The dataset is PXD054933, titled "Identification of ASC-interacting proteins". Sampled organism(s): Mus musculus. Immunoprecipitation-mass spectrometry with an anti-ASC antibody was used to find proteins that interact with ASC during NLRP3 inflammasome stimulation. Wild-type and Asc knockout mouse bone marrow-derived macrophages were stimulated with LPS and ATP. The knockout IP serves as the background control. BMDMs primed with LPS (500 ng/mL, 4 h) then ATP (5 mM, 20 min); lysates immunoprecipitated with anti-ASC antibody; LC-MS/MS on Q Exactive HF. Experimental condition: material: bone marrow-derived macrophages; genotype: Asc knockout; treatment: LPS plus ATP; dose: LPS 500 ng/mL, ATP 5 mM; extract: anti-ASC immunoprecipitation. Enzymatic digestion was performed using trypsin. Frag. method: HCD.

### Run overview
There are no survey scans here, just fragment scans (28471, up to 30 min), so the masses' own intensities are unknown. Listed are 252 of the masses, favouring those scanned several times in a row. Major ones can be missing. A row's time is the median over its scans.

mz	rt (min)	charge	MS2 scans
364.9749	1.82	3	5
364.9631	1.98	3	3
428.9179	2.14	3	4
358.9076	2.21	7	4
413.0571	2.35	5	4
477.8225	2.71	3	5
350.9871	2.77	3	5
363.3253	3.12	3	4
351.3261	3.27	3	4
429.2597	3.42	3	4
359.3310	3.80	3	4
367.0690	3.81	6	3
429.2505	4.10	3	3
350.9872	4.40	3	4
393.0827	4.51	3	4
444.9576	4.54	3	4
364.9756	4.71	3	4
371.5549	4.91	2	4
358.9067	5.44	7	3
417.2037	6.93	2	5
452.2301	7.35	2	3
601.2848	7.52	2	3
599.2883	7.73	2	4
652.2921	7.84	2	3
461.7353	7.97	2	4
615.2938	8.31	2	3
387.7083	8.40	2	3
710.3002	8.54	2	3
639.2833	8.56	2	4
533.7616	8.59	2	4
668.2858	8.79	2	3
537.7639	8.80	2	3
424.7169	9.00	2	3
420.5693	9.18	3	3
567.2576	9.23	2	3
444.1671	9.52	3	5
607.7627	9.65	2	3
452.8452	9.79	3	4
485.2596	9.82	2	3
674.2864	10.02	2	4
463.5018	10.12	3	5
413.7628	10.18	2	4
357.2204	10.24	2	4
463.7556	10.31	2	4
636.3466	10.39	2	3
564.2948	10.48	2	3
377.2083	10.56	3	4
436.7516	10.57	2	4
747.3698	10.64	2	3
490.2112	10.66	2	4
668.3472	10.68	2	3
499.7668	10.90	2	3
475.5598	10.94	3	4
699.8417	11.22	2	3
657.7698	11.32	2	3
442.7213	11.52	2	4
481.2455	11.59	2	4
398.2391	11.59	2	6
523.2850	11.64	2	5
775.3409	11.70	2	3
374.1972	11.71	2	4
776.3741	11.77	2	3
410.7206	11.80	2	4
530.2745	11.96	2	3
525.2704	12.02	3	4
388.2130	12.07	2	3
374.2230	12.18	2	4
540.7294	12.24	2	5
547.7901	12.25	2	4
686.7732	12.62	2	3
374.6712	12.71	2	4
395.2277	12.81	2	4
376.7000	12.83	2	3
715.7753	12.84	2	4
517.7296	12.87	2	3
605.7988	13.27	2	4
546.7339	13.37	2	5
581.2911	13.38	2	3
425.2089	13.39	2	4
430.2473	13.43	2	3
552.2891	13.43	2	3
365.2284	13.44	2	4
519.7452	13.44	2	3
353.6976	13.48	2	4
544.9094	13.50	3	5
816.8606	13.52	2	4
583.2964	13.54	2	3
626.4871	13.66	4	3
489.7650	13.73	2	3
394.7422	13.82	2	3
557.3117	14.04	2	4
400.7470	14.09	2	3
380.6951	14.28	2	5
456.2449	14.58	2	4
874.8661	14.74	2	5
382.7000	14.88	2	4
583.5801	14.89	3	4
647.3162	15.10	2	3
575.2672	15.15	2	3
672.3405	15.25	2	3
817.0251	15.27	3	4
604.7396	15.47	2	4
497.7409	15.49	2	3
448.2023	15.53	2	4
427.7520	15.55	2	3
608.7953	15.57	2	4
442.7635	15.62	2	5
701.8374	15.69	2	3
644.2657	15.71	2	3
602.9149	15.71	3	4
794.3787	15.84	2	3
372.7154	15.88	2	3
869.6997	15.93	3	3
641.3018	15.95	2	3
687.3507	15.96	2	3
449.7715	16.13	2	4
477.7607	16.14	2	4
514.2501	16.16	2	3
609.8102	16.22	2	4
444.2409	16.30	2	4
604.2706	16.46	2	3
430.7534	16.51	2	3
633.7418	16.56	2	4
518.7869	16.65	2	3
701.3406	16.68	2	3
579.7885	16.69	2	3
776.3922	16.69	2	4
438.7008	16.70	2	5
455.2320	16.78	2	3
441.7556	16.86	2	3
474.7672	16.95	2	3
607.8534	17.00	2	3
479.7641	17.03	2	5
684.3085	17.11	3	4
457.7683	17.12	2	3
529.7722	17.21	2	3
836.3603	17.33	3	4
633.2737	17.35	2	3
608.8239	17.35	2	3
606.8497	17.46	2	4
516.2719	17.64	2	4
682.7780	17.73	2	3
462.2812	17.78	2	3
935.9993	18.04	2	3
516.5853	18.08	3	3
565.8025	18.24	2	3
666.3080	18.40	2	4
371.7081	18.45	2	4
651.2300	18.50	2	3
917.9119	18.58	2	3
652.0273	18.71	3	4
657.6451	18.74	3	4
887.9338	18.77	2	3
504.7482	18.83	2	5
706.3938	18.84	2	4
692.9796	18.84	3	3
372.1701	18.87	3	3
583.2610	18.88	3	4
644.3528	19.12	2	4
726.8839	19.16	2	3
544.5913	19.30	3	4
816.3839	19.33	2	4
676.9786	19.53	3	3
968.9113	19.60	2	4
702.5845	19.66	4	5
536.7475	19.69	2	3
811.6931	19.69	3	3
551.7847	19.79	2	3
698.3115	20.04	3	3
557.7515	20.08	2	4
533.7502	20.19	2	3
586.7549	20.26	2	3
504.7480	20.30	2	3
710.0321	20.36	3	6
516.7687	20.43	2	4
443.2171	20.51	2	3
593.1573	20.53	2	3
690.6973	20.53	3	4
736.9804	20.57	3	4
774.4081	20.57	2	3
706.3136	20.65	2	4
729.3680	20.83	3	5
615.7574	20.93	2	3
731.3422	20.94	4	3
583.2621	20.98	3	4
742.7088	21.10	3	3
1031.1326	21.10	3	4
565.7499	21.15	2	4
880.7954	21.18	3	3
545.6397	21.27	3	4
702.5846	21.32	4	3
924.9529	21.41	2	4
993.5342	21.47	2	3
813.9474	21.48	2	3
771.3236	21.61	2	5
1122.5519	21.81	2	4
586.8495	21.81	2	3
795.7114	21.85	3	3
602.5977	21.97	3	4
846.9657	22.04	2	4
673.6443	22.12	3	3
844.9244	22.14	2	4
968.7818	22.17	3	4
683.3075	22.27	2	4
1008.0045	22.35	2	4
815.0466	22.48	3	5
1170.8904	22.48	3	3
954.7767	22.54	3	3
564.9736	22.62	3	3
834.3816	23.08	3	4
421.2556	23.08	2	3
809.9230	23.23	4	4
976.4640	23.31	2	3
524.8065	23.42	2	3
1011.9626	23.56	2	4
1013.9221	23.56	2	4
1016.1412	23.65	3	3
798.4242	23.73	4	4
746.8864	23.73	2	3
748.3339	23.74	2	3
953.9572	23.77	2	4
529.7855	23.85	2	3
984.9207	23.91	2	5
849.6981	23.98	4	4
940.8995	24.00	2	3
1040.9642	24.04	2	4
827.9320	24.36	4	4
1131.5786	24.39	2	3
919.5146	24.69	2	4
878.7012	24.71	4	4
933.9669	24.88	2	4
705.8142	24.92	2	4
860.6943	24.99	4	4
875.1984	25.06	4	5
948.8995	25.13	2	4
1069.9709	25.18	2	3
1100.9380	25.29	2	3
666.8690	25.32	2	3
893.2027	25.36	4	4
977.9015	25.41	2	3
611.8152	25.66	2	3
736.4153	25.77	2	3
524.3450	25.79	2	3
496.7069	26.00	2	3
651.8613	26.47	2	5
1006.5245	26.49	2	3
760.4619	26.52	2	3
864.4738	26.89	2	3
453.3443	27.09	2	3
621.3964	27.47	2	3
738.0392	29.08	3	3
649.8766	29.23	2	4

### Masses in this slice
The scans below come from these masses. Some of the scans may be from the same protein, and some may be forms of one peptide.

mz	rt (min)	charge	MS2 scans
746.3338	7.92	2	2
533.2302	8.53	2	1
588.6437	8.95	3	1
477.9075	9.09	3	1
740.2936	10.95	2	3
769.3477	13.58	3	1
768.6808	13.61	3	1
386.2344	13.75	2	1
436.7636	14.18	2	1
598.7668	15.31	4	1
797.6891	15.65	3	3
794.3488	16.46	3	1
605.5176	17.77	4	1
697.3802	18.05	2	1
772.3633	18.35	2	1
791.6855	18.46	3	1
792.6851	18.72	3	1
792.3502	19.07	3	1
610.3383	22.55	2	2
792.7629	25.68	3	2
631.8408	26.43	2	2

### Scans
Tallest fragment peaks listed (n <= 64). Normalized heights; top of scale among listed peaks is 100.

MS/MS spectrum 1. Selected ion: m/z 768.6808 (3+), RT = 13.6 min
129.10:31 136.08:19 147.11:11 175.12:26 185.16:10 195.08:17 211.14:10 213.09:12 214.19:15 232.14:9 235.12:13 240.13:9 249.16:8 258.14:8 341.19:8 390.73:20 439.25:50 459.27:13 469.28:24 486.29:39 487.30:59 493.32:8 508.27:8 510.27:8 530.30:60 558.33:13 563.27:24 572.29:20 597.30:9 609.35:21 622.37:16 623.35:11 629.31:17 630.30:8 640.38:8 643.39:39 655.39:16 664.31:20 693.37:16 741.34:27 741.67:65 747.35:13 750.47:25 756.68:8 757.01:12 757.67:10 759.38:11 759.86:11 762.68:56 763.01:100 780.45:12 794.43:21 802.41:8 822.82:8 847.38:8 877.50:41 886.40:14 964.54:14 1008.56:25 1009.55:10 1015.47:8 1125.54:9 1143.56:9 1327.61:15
Call: QM[+15.9949]EKDETVSDC[+58.0055]SPHIANIGR (90%)
Peak assignments:
* 763.01 = p-NH3^3
* 530.30 = y5
* 762.68 = p-H2O^3
* 439.25 = y8^2
* 877.50 = y8
* 643.39 = y6
* 175.12 = y1
* 563.27 = y10^2
* 390.73 = y7^2
* 664.31 = y12^2
* 1327.61 = y12
* 886.40 = y16^2
* 964.54 = y9
* 747.35 = p-CH4SO^3
* 235.12 = int PH
* 459.27 = y4
* 780.45 = y7
* 232.14 = y2
* 1125.54 = y10
* 240.13 = int EK-H2O
* 258.14 = int EK
* 822.82 = b14-NH3^2

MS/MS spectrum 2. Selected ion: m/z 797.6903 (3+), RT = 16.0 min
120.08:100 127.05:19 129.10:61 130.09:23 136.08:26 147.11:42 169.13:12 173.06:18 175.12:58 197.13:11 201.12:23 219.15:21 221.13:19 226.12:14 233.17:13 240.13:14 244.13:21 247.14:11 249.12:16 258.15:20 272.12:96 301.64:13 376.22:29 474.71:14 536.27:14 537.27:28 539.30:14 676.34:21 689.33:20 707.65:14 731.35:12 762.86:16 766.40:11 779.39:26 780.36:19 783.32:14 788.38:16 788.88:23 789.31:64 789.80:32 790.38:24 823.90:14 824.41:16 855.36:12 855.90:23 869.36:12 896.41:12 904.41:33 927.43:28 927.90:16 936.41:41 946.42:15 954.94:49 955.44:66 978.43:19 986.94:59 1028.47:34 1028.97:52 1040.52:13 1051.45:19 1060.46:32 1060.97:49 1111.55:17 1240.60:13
Call: GDVFTC[+58.0055]SVM[+15.9949]HEALHNHYTQK (90%)
Peak assignments:
* 120.08 = Imm-F
* 272.12 = b3
* 129.10 = y1-H2O
* 986.94 = y16^2
* 1028.97 = y17-CH4SO^2 13C
* 1060.97 = y17^2 13C
* 147.11 = y1
* 936.41 = y15^2
* 1028.47 = y17-CH4SO^2
* 904.41 = y15-CH4SO^2
* 1060.46 = y17^2
* 376.22 = y3
* 927.43 = y7
* 136.08 = Imm-Y
* 790.38 = y6
* 130.09 = y1-NH3
* 855.90 = y14^2
* 676.34 = y5
* 219.15 = int VF-CO
* 244.13 = a3
* 689.33 = y11^2
* 258.15 = y2-NH3
* 221.13 = int FT-CO
* 978.43 = y16-NH3^2
* 1051.45 = y17-H2O^2
* 173.06 = b2
* 1111.55 = y9
* 824.41 = y14-CH4SO^2 13C
* 249.12 = int FT
* 762.86 = y12^2
* 927.90 = y15-NH3^2
* 823.90 = y14-CH4SO^2
* 1240.60 = y10
* 1040.52 = y8
* 247.14 = int VF

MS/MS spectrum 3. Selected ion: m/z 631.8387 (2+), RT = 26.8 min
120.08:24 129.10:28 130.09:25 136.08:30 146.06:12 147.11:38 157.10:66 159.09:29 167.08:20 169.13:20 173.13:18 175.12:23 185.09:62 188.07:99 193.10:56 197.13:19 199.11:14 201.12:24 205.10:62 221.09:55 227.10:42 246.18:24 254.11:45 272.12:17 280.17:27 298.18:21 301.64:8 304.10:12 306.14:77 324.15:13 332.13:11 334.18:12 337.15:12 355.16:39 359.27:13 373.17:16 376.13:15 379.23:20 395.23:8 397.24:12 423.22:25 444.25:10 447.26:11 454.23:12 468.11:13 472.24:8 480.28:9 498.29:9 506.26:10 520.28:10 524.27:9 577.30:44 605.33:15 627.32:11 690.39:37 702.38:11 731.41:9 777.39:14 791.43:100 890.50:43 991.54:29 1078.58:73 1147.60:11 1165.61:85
Call: PSSTVTLGC[+58.0055]LVK (90%)
Peak assignments:
* 791.43 = y7
* 1165.61 = y11
* 1078.58 = y10
* 157.10 = a2
* 185.09 = b2
* 254.11 = b3-H2O
* 577.30 = y5
* 890.50 = y8
* 355.16 = b4-H2O
* 147.11 = y1
* 690.39 = y6
* 991.54 = y9
* 129.10 = y1-H2O
* 130.09 = y1-NH3
* 246.18 = y2
* 201.12 = int TV
* 167.08 = b2-H2O
* 173.13 = int TV-CO
* 272.12 = b3
* 373.17 = b4
* 359.27 = y3
* 454.23 = b5-H2O
* 332.13 = int LGC[+58.0055]
* 1147.60 = y11-H2O
* 520.28 = y4
* 444.25 = a5
* 472.24 = b5

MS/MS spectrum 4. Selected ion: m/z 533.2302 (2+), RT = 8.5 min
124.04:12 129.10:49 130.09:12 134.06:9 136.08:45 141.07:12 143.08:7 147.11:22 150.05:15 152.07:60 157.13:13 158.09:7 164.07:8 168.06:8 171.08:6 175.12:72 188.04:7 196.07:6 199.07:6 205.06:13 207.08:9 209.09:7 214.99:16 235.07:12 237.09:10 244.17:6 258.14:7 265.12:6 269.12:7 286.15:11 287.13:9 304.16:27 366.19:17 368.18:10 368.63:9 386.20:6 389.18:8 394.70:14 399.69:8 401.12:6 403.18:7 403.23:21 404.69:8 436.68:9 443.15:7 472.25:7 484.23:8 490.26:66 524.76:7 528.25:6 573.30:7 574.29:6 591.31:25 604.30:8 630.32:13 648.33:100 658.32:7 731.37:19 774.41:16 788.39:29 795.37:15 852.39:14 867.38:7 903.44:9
Call: unidentified

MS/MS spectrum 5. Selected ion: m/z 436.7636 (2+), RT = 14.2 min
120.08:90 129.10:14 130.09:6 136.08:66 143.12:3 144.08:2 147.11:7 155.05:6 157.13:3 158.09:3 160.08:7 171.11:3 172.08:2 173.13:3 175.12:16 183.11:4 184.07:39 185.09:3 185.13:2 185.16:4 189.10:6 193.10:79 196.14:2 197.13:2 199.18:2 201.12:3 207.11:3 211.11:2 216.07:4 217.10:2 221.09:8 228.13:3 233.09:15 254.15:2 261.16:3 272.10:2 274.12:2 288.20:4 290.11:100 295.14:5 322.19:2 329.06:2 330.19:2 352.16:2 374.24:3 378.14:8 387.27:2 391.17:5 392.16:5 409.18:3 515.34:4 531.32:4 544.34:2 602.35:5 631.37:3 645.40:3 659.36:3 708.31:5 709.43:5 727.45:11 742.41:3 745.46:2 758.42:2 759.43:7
Call: LNTGILNK (80%) or none of these (20%)
Peak assignments:
* 129.10 = y1-H2O
* 147.11 = y1
* 130.09 = y1-NH3
* 645.40 = y6
* 261.16 = y2
* 228.13 = b2
* 374.24 = y3
* 742.41 = y7-NH3
* 544.34 = y5
* 211.11 = b2-NH3

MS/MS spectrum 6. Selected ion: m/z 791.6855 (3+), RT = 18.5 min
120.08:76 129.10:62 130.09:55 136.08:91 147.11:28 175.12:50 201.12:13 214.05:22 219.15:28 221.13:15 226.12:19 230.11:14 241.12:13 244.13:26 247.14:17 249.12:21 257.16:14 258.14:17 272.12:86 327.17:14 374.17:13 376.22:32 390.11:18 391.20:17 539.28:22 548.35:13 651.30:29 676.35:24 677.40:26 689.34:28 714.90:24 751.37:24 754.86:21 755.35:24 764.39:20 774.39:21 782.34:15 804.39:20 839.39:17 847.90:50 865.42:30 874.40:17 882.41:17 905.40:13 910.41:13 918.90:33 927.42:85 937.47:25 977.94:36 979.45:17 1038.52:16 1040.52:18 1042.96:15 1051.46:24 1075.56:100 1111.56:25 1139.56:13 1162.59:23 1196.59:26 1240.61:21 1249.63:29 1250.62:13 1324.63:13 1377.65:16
Call: GDVFTC[+58.0055]S[-18.0106]VM[+15.9949]HEALHNHYTQK (35%) or none of these (65%)
Peak assignments:
* 136.08 = Imm-Y
* 272.12 = b3
* 927.42 = y15^2
* 120.08 = Imm-F
* 129.10 = y1-H2O
* 130.09 = y1-NH3
* 977.94 = y16^2
* 918.90 = y15-NH3^2
* 376.22 = y3
* 147.11 = y1
* 689.34 = y11^2
* 219.15 = int VF-CO
* 244.13 = a3
* 1111.56 = y9
* 1051.46 = y17^2
* 676.35 = y5
* 539.28 = y4
* 1240.61 = y10
* 249.12 = int FT
* 1040.52 = y8
* 258.14 = y2-NH3
* 247.14 = int VF
* 1377.65 = y11
* 221.13 = int FT-CO
* 1042.96 = y17-NH3^2
* 230.11 = int TQ
* 257.16 = y2-H2O
* 910.41 = y7-NH3

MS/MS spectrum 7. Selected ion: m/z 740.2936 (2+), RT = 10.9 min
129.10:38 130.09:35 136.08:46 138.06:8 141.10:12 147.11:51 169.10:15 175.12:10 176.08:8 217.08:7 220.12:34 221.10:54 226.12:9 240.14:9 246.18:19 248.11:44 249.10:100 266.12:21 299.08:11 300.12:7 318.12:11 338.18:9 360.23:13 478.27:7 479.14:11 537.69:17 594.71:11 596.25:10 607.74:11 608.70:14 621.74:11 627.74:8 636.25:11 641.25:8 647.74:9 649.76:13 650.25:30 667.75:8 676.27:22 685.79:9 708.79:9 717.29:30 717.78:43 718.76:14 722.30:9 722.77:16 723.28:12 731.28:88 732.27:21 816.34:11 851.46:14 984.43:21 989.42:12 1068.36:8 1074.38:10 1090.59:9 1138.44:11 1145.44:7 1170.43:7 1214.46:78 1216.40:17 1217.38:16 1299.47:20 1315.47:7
Call: unassigned

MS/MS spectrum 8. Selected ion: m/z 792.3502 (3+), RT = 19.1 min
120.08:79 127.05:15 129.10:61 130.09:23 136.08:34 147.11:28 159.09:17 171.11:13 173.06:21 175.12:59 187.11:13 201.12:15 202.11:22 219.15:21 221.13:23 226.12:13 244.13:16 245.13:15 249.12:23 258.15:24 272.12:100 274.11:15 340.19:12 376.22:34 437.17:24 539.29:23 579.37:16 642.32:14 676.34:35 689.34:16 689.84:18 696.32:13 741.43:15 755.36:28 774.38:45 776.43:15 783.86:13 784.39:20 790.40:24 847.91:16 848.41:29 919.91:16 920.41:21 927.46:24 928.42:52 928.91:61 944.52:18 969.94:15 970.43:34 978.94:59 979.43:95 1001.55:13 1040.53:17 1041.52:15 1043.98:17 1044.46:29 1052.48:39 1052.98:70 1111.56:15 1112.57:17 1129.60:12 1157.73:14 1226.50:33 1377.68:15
Against scan 2, this peptide measures about 16.02 Da lighter. Recurring here: scan 2's b2, b3, y1, y3, y5, y8, y9 and y11^2. Moved by the same mass, divided by the ion's charge: scan 2's y14^2 to 847.91, y15^2 to 928.42, y16^2 to 978.94, y17^2 to 1052.48.
Call: GDVFTC[+58.0055]SVMHEALHNHYTQK (90%)
Peak assignments:
* 272.12 = b3
* 979.43 = y16^2 13C
* 120.08 = Imm-F
* 1052.98 = y17^2 13C
* 129.10 = y1-H2O
* 978.94 = y16^2
* 928.42 = y15^2
* 1052.48 = y17^2
* 676.34 = y5
* 970.43 = y16-NH3^2
* 376.22 = y3
* 136.08 = Imm-Y
* 848.41 = y14^2 13C
* 147.11 = y1
* 790.40 = y6
* 927.46 = y7
* 258.15 = y2-NH3
* 539.29 = y4
* 249.12 = int FT
* 221.13 = int FT-CO
* 130.09 = y1-NH3
* 173.06 = b2
* 920.41 = y15-NH3^2 13C
* 689.84 = y11^2 13C
* 1043.98 = y17-NH3^2
* 1040.53 = y8
* 1112.57 = y9 13C
* 689.34 = y11^2
* 847.91 = y14^2
* 244.13 = a3
* 919.91 = y15-NH3^2
* 1111.56 = y9
* 969.94 = y16-H2O^2
* 1377.68 = y11
* 187.11 = int SV

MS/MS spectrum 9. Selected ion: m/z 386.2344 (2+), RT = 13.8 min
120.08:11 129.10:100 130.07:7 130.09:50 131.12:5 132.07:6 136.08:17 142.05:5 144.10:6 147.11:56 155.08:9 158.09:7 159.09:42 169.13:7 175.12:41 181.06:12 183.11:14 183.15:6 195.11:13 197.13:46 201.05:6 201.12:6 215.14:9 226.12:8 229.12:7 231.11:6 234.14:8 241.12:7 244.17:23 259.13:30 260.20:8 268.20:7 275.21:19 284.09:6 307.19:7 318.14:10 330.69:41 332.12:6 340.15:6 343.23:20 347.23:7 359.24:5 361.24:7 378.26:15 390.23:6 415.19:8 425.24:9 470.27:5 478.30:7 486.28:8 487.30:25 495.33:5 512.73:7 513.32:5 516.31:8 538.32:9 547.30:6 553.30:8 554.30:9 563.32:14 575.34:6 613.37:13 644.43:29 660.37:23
Call: VPDISIK (85%) or none of these (15%)
Peak assignments:
* 129.10 = y1-H2O
* 147.11 = y1
* 130.09 = y1-NH3
* 197.13 = b2
* 425.24 = b4
* 260.20 = y2
* 169.13 = a2
* 347.23 = y3
* 575.34 = y5

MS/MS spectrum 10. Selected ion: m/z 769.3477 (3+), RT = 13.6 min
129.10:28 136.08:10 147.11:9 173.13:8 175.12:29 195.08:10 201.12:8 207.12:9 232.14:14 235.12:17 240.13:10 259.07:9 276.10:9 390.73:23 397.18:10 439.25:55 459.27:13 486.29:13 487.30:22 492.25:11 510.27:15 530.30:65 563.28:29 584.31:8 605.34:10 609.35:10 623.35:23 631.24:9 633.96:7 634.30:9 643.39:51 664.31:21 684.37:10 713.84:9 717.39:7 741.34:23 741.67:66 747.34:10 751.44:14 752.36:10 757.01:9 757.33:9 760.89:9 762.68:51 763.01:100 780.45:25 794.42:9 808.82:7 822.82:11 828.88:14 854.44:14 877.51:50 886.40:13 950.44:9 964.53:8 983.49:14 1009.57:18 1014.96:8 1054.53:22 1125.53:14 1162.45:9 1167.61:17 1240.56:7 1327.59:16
Call: QM[+15.9949]EKDETVSDC[+58.0055]SPHIANIGR picked at isotope +2 (90%)
Peak assignments:
* 763.01 = p-NH3^3
* 530.30 = y5
* 439.25 = y8^2
* 762.68 = p-H2O^3
* 643.39 = y6
* 877.51 = y8
* 175.12 = y1
* 563.28 = y10^2
* 780.45 = y7
* 390.73 = y7^2
* 664.31 = y12^2
* 235.12 = int PH
* 1327.59 = y12
* 232.14 = y2
* 828.88 = y15^2
* 1125.53 = y10
* 886.40 = y16^2
* 459.27 = y4
* 822.82 = b14-NH3^2
* 747.34 = p-CH4SO^3
* 276.10 = b2
* 950.44 = y17^2
* 631.24 = b5-NH3
* 713.84 = y13^2
* 1162.45 = b10-NH3
* 207.12 = int PH-CO
* 259.07 = b2-NH3
* 964.53 = y9
* 173.13 = int TV-CO
* 201.12 = int TV
* 1014.96 = y18^2
* 1240.56 = y11
* 633.96 = y17^3

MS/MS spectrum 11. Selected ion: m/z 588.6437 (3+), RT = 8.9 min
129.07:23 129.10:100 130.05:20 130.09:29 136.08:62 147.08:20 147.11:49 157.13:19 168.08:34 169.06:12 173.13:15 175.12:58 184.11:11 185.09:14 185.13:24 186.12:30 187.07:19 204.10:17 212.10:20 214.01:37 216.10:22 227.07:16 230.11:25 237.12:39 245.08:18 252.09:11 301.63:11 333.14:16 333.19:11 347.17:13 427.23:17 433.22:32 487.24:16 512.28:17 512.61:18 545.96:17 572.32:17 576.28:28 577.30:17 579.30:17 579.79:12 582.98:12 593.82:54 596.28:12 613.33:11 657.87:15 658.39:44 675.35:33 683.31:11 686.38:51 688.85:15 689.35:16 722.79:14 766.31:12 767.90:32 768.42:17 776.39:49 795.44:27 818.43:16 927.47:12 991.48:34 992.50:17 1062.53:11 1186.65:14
Call: no reliable match

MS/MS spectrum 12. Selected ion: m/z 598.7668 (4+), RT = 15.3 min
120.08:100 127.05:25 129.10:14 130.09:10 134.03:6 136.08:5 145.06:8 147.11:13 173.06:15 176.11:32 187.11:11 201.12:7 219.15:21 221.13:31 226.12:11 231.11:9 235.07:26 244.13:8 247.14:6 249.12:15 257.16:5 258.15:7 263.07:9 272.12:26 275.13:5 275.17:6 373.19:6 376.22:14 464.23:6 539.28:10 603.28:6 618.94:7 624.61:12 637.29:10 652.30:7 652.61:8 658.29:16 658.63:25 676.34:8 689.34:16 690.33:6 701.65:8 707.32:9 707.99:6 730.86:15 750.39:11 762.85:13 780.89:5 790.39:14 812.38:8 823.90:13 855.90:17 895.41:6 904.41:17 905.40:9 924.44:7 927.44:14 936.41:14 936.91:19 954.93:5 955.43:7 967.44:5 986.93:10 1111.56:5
Call: GDVFTC[+58.0055]SVM[+15.9949]HEALHNHYTQK picked at isotope +1 (90%)
Peak assignments:
* 120.08 = Imm-F
* 221.13 = int FT-CO
* 235.07 = int TC[+58.0055]-CO
* 272.12 = b3
* 658.63 = y16^3 13C
* 219.15 = int VF-CO
* 936.91 = y15^2 13C
* 904.41 = y15-CH4SO^2
* 855.90 = y14^2
* 689.34 = y11^2
* 658.29 = y16^3
* 730.86 = y12-CH4SO^2
* 173.06 = b2
* 249.12 = int FT
* 927.44 = y7
* 129.10 = y1-H2O
* 376.22 = y3
* 936.41 = y15^2
* 790.39 = y6
* 762.85 = y12^2
* 147.11 = y1
* 823.90 = y14-CH4SO^2
* 624.61 = y15^3
* 187.11 = int SV
* 226.12 = y5^3
* 986.93 = y16^2
* 130.09 = y1-NH3
* 539.28 = y4
* 231.11 = int FT-H2O
* 707.32 = y17^3
* 263.07 = int TC[+58.0055]
* 676.34 = y5
* 244.13 = a3
* 812.38 = y13^2
* 145.06 = a2
* 955.43 = y16-CH4SO^2 13C
* 258.15 = y2-NH3
* 464.23 = y7^2
* 247.14 = int VF
* 275.17 = y2
* 257.16 = y2-H2O
* 1111.56 = y9
* 954.93 = y16-CH4SO^2
* 136.08 = Imm-Y

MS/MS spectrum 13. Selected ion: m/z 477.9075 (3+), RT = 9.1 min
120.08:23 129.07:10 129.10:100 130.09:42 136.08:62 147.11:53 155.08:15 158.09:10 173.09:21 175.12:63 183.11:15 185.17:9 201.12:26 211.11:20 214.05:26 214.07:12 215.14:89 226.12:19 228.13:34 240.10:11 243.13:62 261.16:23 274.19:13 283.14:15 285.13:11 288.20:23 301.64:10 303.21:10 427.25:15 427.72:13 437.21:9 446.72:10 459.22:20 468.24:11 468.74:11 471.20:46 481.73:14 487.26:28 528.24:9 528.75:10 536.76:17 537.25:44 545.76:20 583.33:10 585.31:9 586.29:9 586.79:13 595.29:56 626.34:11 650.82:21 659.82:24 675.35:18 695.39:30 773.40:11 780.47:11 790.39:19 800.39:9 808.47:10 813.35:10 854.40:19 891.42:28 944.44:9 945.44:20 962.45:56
Call: LEVQATDREENK (99%)
Peak assignments:
* 129.10 = y1-H2O
* 215.14 = a2
* 243.13 = b2
* 962.45 = y8
* 595.29 = y10^2
* 147.11 = y1
* 537.25 = y9-NH3^2
* 130.09 = y1-NH3
* 228.13 = int VQ
* 891.42 = y7
* 659.82 = y11^2
* 261.16 = y2
* 173.09 = int AT
* 650.82 = y11-H2O^2
* 945.44 = y8-NH3
* 545.76 = y9^2
* 675.35 = y5
* 536.76 = y9-H2O^2
* 155.08 = int AT-H2O
* 481.73 = y8^2
* 586.79 = y10-NH3^2
* 944.44 = y8-H2O
* 437.21 = y7-H2O^2
* 586.29 = b10^2

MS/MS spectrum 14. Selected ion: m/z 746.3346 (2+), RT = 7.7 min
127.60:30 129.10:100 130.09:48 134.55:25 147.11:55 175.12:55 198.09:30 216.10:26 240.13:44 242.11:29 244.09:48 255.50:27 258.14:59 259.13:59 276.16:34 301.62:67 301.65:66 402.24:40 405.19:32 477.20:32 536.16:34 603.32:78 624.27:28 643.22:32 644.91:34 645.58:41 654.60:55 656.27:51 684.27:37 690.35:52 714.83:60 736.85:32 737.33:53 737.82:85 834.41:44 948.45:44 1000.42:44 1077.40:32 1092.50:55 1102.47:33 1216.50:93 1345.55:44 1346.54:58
Call: no peptide assigned

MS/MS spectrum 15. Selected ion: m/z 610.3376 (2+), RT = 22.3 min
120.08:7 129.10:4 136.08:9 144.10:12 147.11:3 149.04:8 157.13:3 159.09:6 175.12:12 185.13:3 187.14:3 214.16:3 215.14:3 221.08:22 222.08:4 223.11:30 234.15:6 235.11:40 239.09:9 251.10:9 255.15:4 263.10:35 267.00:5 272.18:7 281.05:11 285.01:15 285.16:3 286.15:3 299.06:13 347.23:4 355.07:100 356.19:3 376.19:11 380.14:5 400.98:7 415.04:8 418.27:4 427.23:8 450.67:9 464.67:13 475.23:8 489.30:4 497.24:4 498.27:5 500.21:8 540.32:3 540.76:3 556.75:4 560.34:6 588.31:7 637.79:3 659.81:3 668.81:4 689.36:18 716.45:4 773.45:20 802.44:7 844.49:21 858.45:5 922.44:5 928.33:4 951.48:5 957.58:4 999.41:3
Call: DFLAGGVAAAISK (99%)
Peak assignments:
* 235.11 = a2
* 263.10 = b2
* 844.49 = y10
* 773.45 = y9
* 376.19 = b3
* 120.08 = Imm-F
* 560.34 = y6
* 234.15 = y2
* 418.27 = y4
* 957.58 = y11
* 347.23 = y3
* 489.30 = y5
* 129.10 = y1-H2O
* 147.11 = y1
* 285.16 = int AGGV

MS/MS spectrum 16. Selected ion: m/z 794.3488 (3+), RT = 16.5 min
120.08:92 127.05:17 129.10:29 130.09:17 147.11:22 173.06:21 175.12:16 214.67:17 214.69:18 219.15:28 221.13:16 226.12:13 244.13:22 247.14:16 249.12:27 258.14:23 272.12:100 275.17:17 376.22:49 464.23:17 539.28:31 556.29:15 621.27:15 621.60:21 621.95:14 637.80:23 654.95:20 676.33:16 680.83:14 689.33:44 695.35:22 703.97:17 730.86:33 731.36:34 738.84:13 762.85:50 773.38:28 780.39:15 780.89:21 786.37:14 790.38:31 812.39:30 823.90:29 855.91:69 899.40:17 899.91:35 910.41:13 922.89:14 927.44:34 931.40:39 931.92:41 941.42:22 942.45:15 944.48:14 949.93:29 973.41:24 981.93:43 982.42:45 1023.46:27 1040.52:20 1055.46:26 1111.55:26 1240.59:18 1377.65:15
Call: GDVFTC[+47.9847]SVM[+15.9949]HEALHNHYTQK (40%) or none of these (60%)
Peak assignments:
* 272.12 = b3
* 120.08 = Imm-F
* 855.91 = y14^2
* 762.85 = y12^2
* 376.22 = y3
* 689.33 = y11^2
* 981.93 = y16^2
* 931.40 = y15^2
* 899.91 = y15-CH4SO^2 13C
* 731.36 = y12-CH4SO^2 13C
* 927.44 = y7
* 730.86 = y12-CH4SO^2
* 790.38 = y6
* 539.28 = y4
* 812.39 = y13^2
* 949.93 = y16-CH4SO^2
* 129.10 = y1-H2O
* 823.90 = y14-CH4SO^2
* 219.15 = int VF-CO
* 1023.46 = y17-CH4SO^2
* 249.12 = int FT
* 1111.55 = y9
* 1055.46 = y17^2
* 973.41 = y16-NH3^2
* 258.14 = y2-NH3
* 147.11 = y1
* 244.13 = a3
* 173.06 = b2
* 780.89 = y13-CH4SO^2 13C
* 1040.52 = y8
* 1240.59 = y10
* 464.23 = y7^2
* 275.17 = y2
* 899.40 = y15-CH4SO^2
* 703.97 = y17^3
* 130.09 = y1-NH3
* 247.14 = int VF
* 676.33 = y5
* 221.13 = int FT-CO
* 780.39 = y13-CH4SO^2
* 556.29 = y9^2
* 1377.65 = y11
* 922.89 = y15-NH3^2
* 680.83 = y11-NH3^2
* 910.41 = y7-NH3

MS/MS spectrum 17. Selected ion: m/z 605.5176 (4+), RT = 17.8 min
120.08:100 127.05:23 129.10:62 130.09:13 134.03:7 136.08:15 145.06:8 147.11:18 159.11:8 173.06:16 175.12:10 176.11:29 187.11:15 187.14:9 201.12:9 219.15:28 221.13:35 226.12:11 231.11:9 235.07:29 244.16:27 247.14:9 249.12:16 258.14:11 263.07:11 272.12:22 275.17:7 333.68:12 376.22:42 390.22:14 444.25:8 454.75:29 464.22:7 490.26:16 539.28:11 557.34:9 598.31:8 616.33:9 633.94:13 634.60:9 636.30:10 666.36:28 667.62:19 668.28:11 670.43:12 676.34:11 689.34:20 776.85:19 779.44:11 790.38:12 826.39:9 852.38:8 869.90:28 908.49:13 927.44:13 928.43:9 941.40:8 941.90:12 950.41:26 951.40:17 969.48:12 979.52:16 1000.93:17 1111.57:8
Call: GDVFTC[+58.0055]S[+27.9949]VM[+15.9949]HEALHNHYTQK (30%) or none of these (70%)
Peak assignments:
* 120.08 = Imm-F
* 129.10 = y1-H2O
* 221.13 = int FT-CO
* 235.07 = int TC[+58.0055]-CO
* 869.90 = y14^2
* 219.15 = int VF-CO
* 950.41 = y15^2
* 272.12 = b3
* 689.34 = y11^2
* 667.62 = y16^3
* 147.11 = y1
* 1000.93 = y16^2
* 173.06 = b2
* 249.12 = int FT
* 136.08 = Imm-Y
* 130.09 = y1-NH3
* 633.94 = y15^3
* 927.44 = y7
* 790.38 = y6
* 941.90 = y15-NH3^2
* 226.12 = y5^3
* 676.34 = y5
* 539.28 = y4
* 263.07 = int TC[+58.0055]
* 258.14 = y2-NH3
* 231.11 = int FT-H2O
* 247.14 = int VF
* 145.06 = a2
* 1111.57 = y9
* 941.40 = y15-H2O^2
* 464.22 = y7^2
* 275.17 = y2

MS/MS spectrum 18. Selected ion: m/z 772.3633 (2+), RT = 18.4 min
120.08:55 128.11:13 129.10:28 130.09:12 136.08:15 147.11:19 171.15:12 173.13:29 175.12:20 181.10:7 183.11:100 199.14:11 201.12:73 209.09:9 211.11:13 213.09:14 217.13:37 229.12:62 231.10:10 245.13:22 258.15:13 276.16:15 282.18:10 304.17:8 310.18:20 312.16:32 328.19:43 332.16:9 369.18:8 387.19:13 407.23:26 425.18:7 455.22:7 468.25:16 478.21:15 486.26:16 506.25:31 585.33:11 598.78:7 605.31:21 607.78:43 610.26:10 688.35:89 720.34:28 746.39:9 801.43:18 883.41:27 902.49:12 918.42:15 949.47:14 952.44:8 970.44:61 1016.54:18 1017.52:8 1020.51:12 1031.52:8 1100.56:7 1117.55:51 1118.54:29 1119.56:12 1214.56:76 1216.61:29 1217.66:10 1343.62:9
Call: VTEPFSYDVTEEK (99%)
Peak assignments:
* 183.11 = b2-H2O
* 1214.56 = y10
* 201.12 = b2
* 970.44 = y8
* 120.08 = Imm-F
* 607.78 = y10^2
* 217.13 = int PF-CO
* 312.16 = b3-H2O
* 506.25 = y4
* 173.13 = a2
* 129.10 = y1-H2O
* 720.34 = y6
* 883.41 = y7
* 245.13 = int PF
* 605.31 = y5
* 147.11 = y1
* 136.08 = Imm-Y
* 276.16 = y2
* 213.09 = int TE-H2O
* 258.15 = y2-H2O
* 387.19 = y3-H2O
* 130.09 = y1-NH3
* 231.10 = int TE
* 610.26 = int PFSYD
* 332.16 = int PFS
* 598.78 = y10-H2O^2
Another precursor seems to contribute: EVVVTNTLPIDESK, 2+, precursor 772.42. Ions: b2 229.12, b3 328.19, y4 478.21, y6 688.35, y7 801.43, y8 902.49

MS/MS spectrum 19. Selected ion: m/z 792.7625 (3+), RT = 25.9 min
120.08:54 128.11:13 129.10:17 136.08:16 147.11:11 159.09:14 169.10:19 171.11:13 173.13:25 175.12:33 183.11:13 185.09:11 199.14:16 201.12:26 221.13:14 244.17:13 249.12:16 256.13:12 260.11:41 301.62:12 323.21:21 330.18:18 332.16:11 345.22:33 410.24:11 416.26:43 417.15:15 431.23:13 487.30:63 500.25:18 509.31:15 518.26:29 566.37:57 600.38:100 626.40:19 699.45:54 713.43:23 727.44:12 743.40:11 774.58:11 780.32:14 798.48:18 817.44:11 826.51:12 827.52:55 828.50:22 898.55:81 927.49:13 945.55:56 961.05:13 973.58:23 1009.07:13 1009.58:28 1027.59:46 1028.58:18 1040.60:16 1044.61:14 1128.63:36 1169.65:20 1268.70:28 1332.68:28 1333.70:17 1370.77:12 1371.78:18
Call: PTC[+58.0055]PPPELLGGPSVFIFPPKPK (90%)
Peak assignments:
* 487.30 = y8^2
* 566.37 = y5
* 120.08 = Imm-F
* 1009.58 = y19^2 13C
* 713.43 = y6
* 973.58 = y8
* 1371.78 = y13 13C
* 129.10 = y1-H2O
* 780.32 = b7
* 1009.07 = y19^2
* 171.11 = a2
* 244.17 = y2
* 826.51 = y7
* 1370.77 = y13
* 147.11 = y1

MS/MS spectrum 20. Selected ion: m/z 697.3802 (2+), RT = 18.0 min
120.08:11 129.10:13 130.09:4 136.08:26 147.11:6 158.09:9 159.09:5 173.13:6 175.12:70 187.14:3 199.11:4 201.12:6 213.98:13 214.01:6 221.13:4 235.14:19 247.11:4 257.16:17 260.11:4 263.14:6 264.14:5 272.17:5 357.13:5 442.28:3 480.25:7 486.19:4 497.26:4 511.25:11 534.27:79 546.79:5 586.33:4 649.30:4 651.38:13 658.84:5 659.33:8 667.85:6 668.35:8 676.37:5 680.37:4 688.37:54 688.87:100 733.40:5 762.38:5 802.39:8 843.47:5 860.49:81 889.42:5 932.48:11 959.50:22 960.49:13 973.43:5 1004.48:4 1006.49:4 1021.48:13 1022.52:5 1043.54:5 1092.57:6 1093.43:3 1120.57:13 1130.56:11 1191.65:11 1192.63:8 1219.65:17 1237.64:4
Call: QYK[+42.0470]GIIDC[+58.0055]VVR (40%) or none of these (60%)
Peak assignments:
* 688.87 = p-NH3^2
* 860.49 = b7
* 534.27 = y4
* 175.12 = y1
* 688.37 = p-H2O^2
* 136.08 = Imm-Y
* 257.16 = y2-NH3
* 1219.65 = b10
* 1120.57 = b9
* 511.25 = b8^2
* 1191.65 = a10
* 932.48 = y8
* 158.09 = y1-NH3
* 1092.57 = a9
* 264.14 = a2
* 762.38 = y6
* 843.47 = b7-NH3
* 1004.48 = b8-NH3
* 649.30 = y5

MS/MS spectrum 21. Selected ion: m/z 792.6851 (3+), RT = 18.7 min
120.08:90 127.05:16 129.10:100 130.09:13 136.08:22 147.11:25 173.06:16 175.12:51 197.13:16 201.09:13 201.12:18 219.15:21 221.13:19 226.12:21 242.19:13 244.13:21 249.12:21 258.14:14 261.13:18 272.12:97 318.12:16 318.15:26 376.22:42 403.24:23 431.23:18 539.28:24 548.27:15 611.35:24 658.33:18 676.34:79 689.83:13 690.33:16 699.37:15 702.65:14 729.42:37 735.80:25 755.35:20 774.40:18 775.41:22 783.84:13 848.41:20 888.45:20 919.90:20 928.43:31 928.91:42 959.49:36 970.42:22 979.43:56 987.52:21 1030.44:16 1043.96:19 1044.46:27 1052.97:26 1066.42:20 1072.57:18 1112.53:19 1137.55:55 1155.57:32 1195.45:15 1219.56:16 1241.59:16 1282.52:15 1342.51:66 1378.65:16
Relative to scan 8, the neutral mass is about 1.00 Da heavier. Shared peaks include scan 8's b2, b3, y1, y3, y4 and y5. Moved by the same mass, divided by the ion's charge: that scan's y11^2 to 689.83, y14^2 to 848.41, y15^2 to 928.91, y16^2 to 979.43, y17^2 to 1052.97.
Call: GDVFTC[+58.0055]SVMHEALHN[+0.9840]HYTQK (90%)
Peak assignments:
* 129.10 = y1-H2O
* 272.12 = b3
* 120.08 = Imm-F
* 676.34 = y5
* 979.43 = y16^2
* 376.22 = y3
* 928.91 = y15^2
* 928.43 = y7
* 1044.46 = y17-NH3^2
* 1052.97 = y17^2
* 147.11 = y1
* 539.28 = y4
* 136.08 = Imm-Y
* 970.42 = y16-H2O^2
* 244.13 = a3
* 249.12 = int FT
* 848.41 = y14^2
* 919.90 = y15-H2O^2
* 755.35 = y12^2
* 1112.53 = y9
* 1043.96 = y17-H2O^2
* 221.13 = int FT-CO
* 658.33 = y5-H2O
* 690.33 = y11^2 13C
* 1378.65 = y11
* 173.06 = b2
* 1241.59 = y10
* 548.27 = y9-NH3^2
* 258.14 = y2-NH3
* 130.09 = y1-NH3
* 201.09 = int EA
* 689.83 = y11^2

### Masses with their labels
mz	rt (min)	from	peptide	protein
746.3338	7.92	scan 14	not assigned	-
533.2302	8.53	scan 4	not assigned	-
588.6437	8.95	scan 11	not assigned	-
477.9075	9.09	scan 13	LEVQATDREENK	Top1
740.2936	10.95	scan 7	not assigned	-
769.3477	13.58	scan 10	QM[+15.9949]EKDETVSDC[+58.0055]SPHIANIGR picked at isotope +2	Capzb
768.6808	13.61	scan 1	QM[+15.9949]EKDETVSDC[+58.0055]SPHIANIGR	Capzb
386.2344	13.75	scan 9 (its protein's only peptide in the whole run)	VPDISIK	Spmip7 (rests on one peptide)
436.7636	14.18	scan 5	LNTGILNK (uncertain)	Top1, if the peptide is right
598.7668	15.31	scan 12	GDVFTC[+58.0055]SVM[+15.9949]HEALHNHYTQK picked at isotope +1	-
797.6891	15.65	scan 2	GDVFTC[+58.0055]SVM[+15.9949]HEALHNHYTQK	-
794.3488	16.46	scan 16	GDVFTC[+47.9847]SVM[+15.9949]HEALHNHYTQK (only a guess)	-
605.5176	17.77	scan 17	GDVFTC[+58.0055]S[+27.9949]VM[+15.9949]HEALHNHYTQK (only a guess)	-
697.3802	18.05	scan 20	QYK[+42.0470]GIIDC[+58.0055]VVR (only a guess)	Slc25a5 (or a close relative), if the peptide is right
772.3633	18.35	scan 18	VTEPFSYDVTEEK	Pyhin1
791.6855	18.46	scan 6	GDVFTC[+58.0055]S[-18.0106]VM[+15.9949]HEALHNHYTQK (only a guess)	-
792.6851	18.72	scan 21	GDVFTC[+58.0055]SVMHEALHN[+0.9840]HYTQK	-
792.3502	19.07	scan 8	GDVFTC[+58.0055]SVMHEALHNHYTQK	-
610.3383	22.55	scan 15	DFLAGGVAAAISK	Slc25a5
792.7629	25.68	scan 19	PTC[+58.0055]PPPELLGGPSVFIFPPKPK	-
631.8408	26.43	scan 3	PSSTVTLGC[+58.0055]LVK	-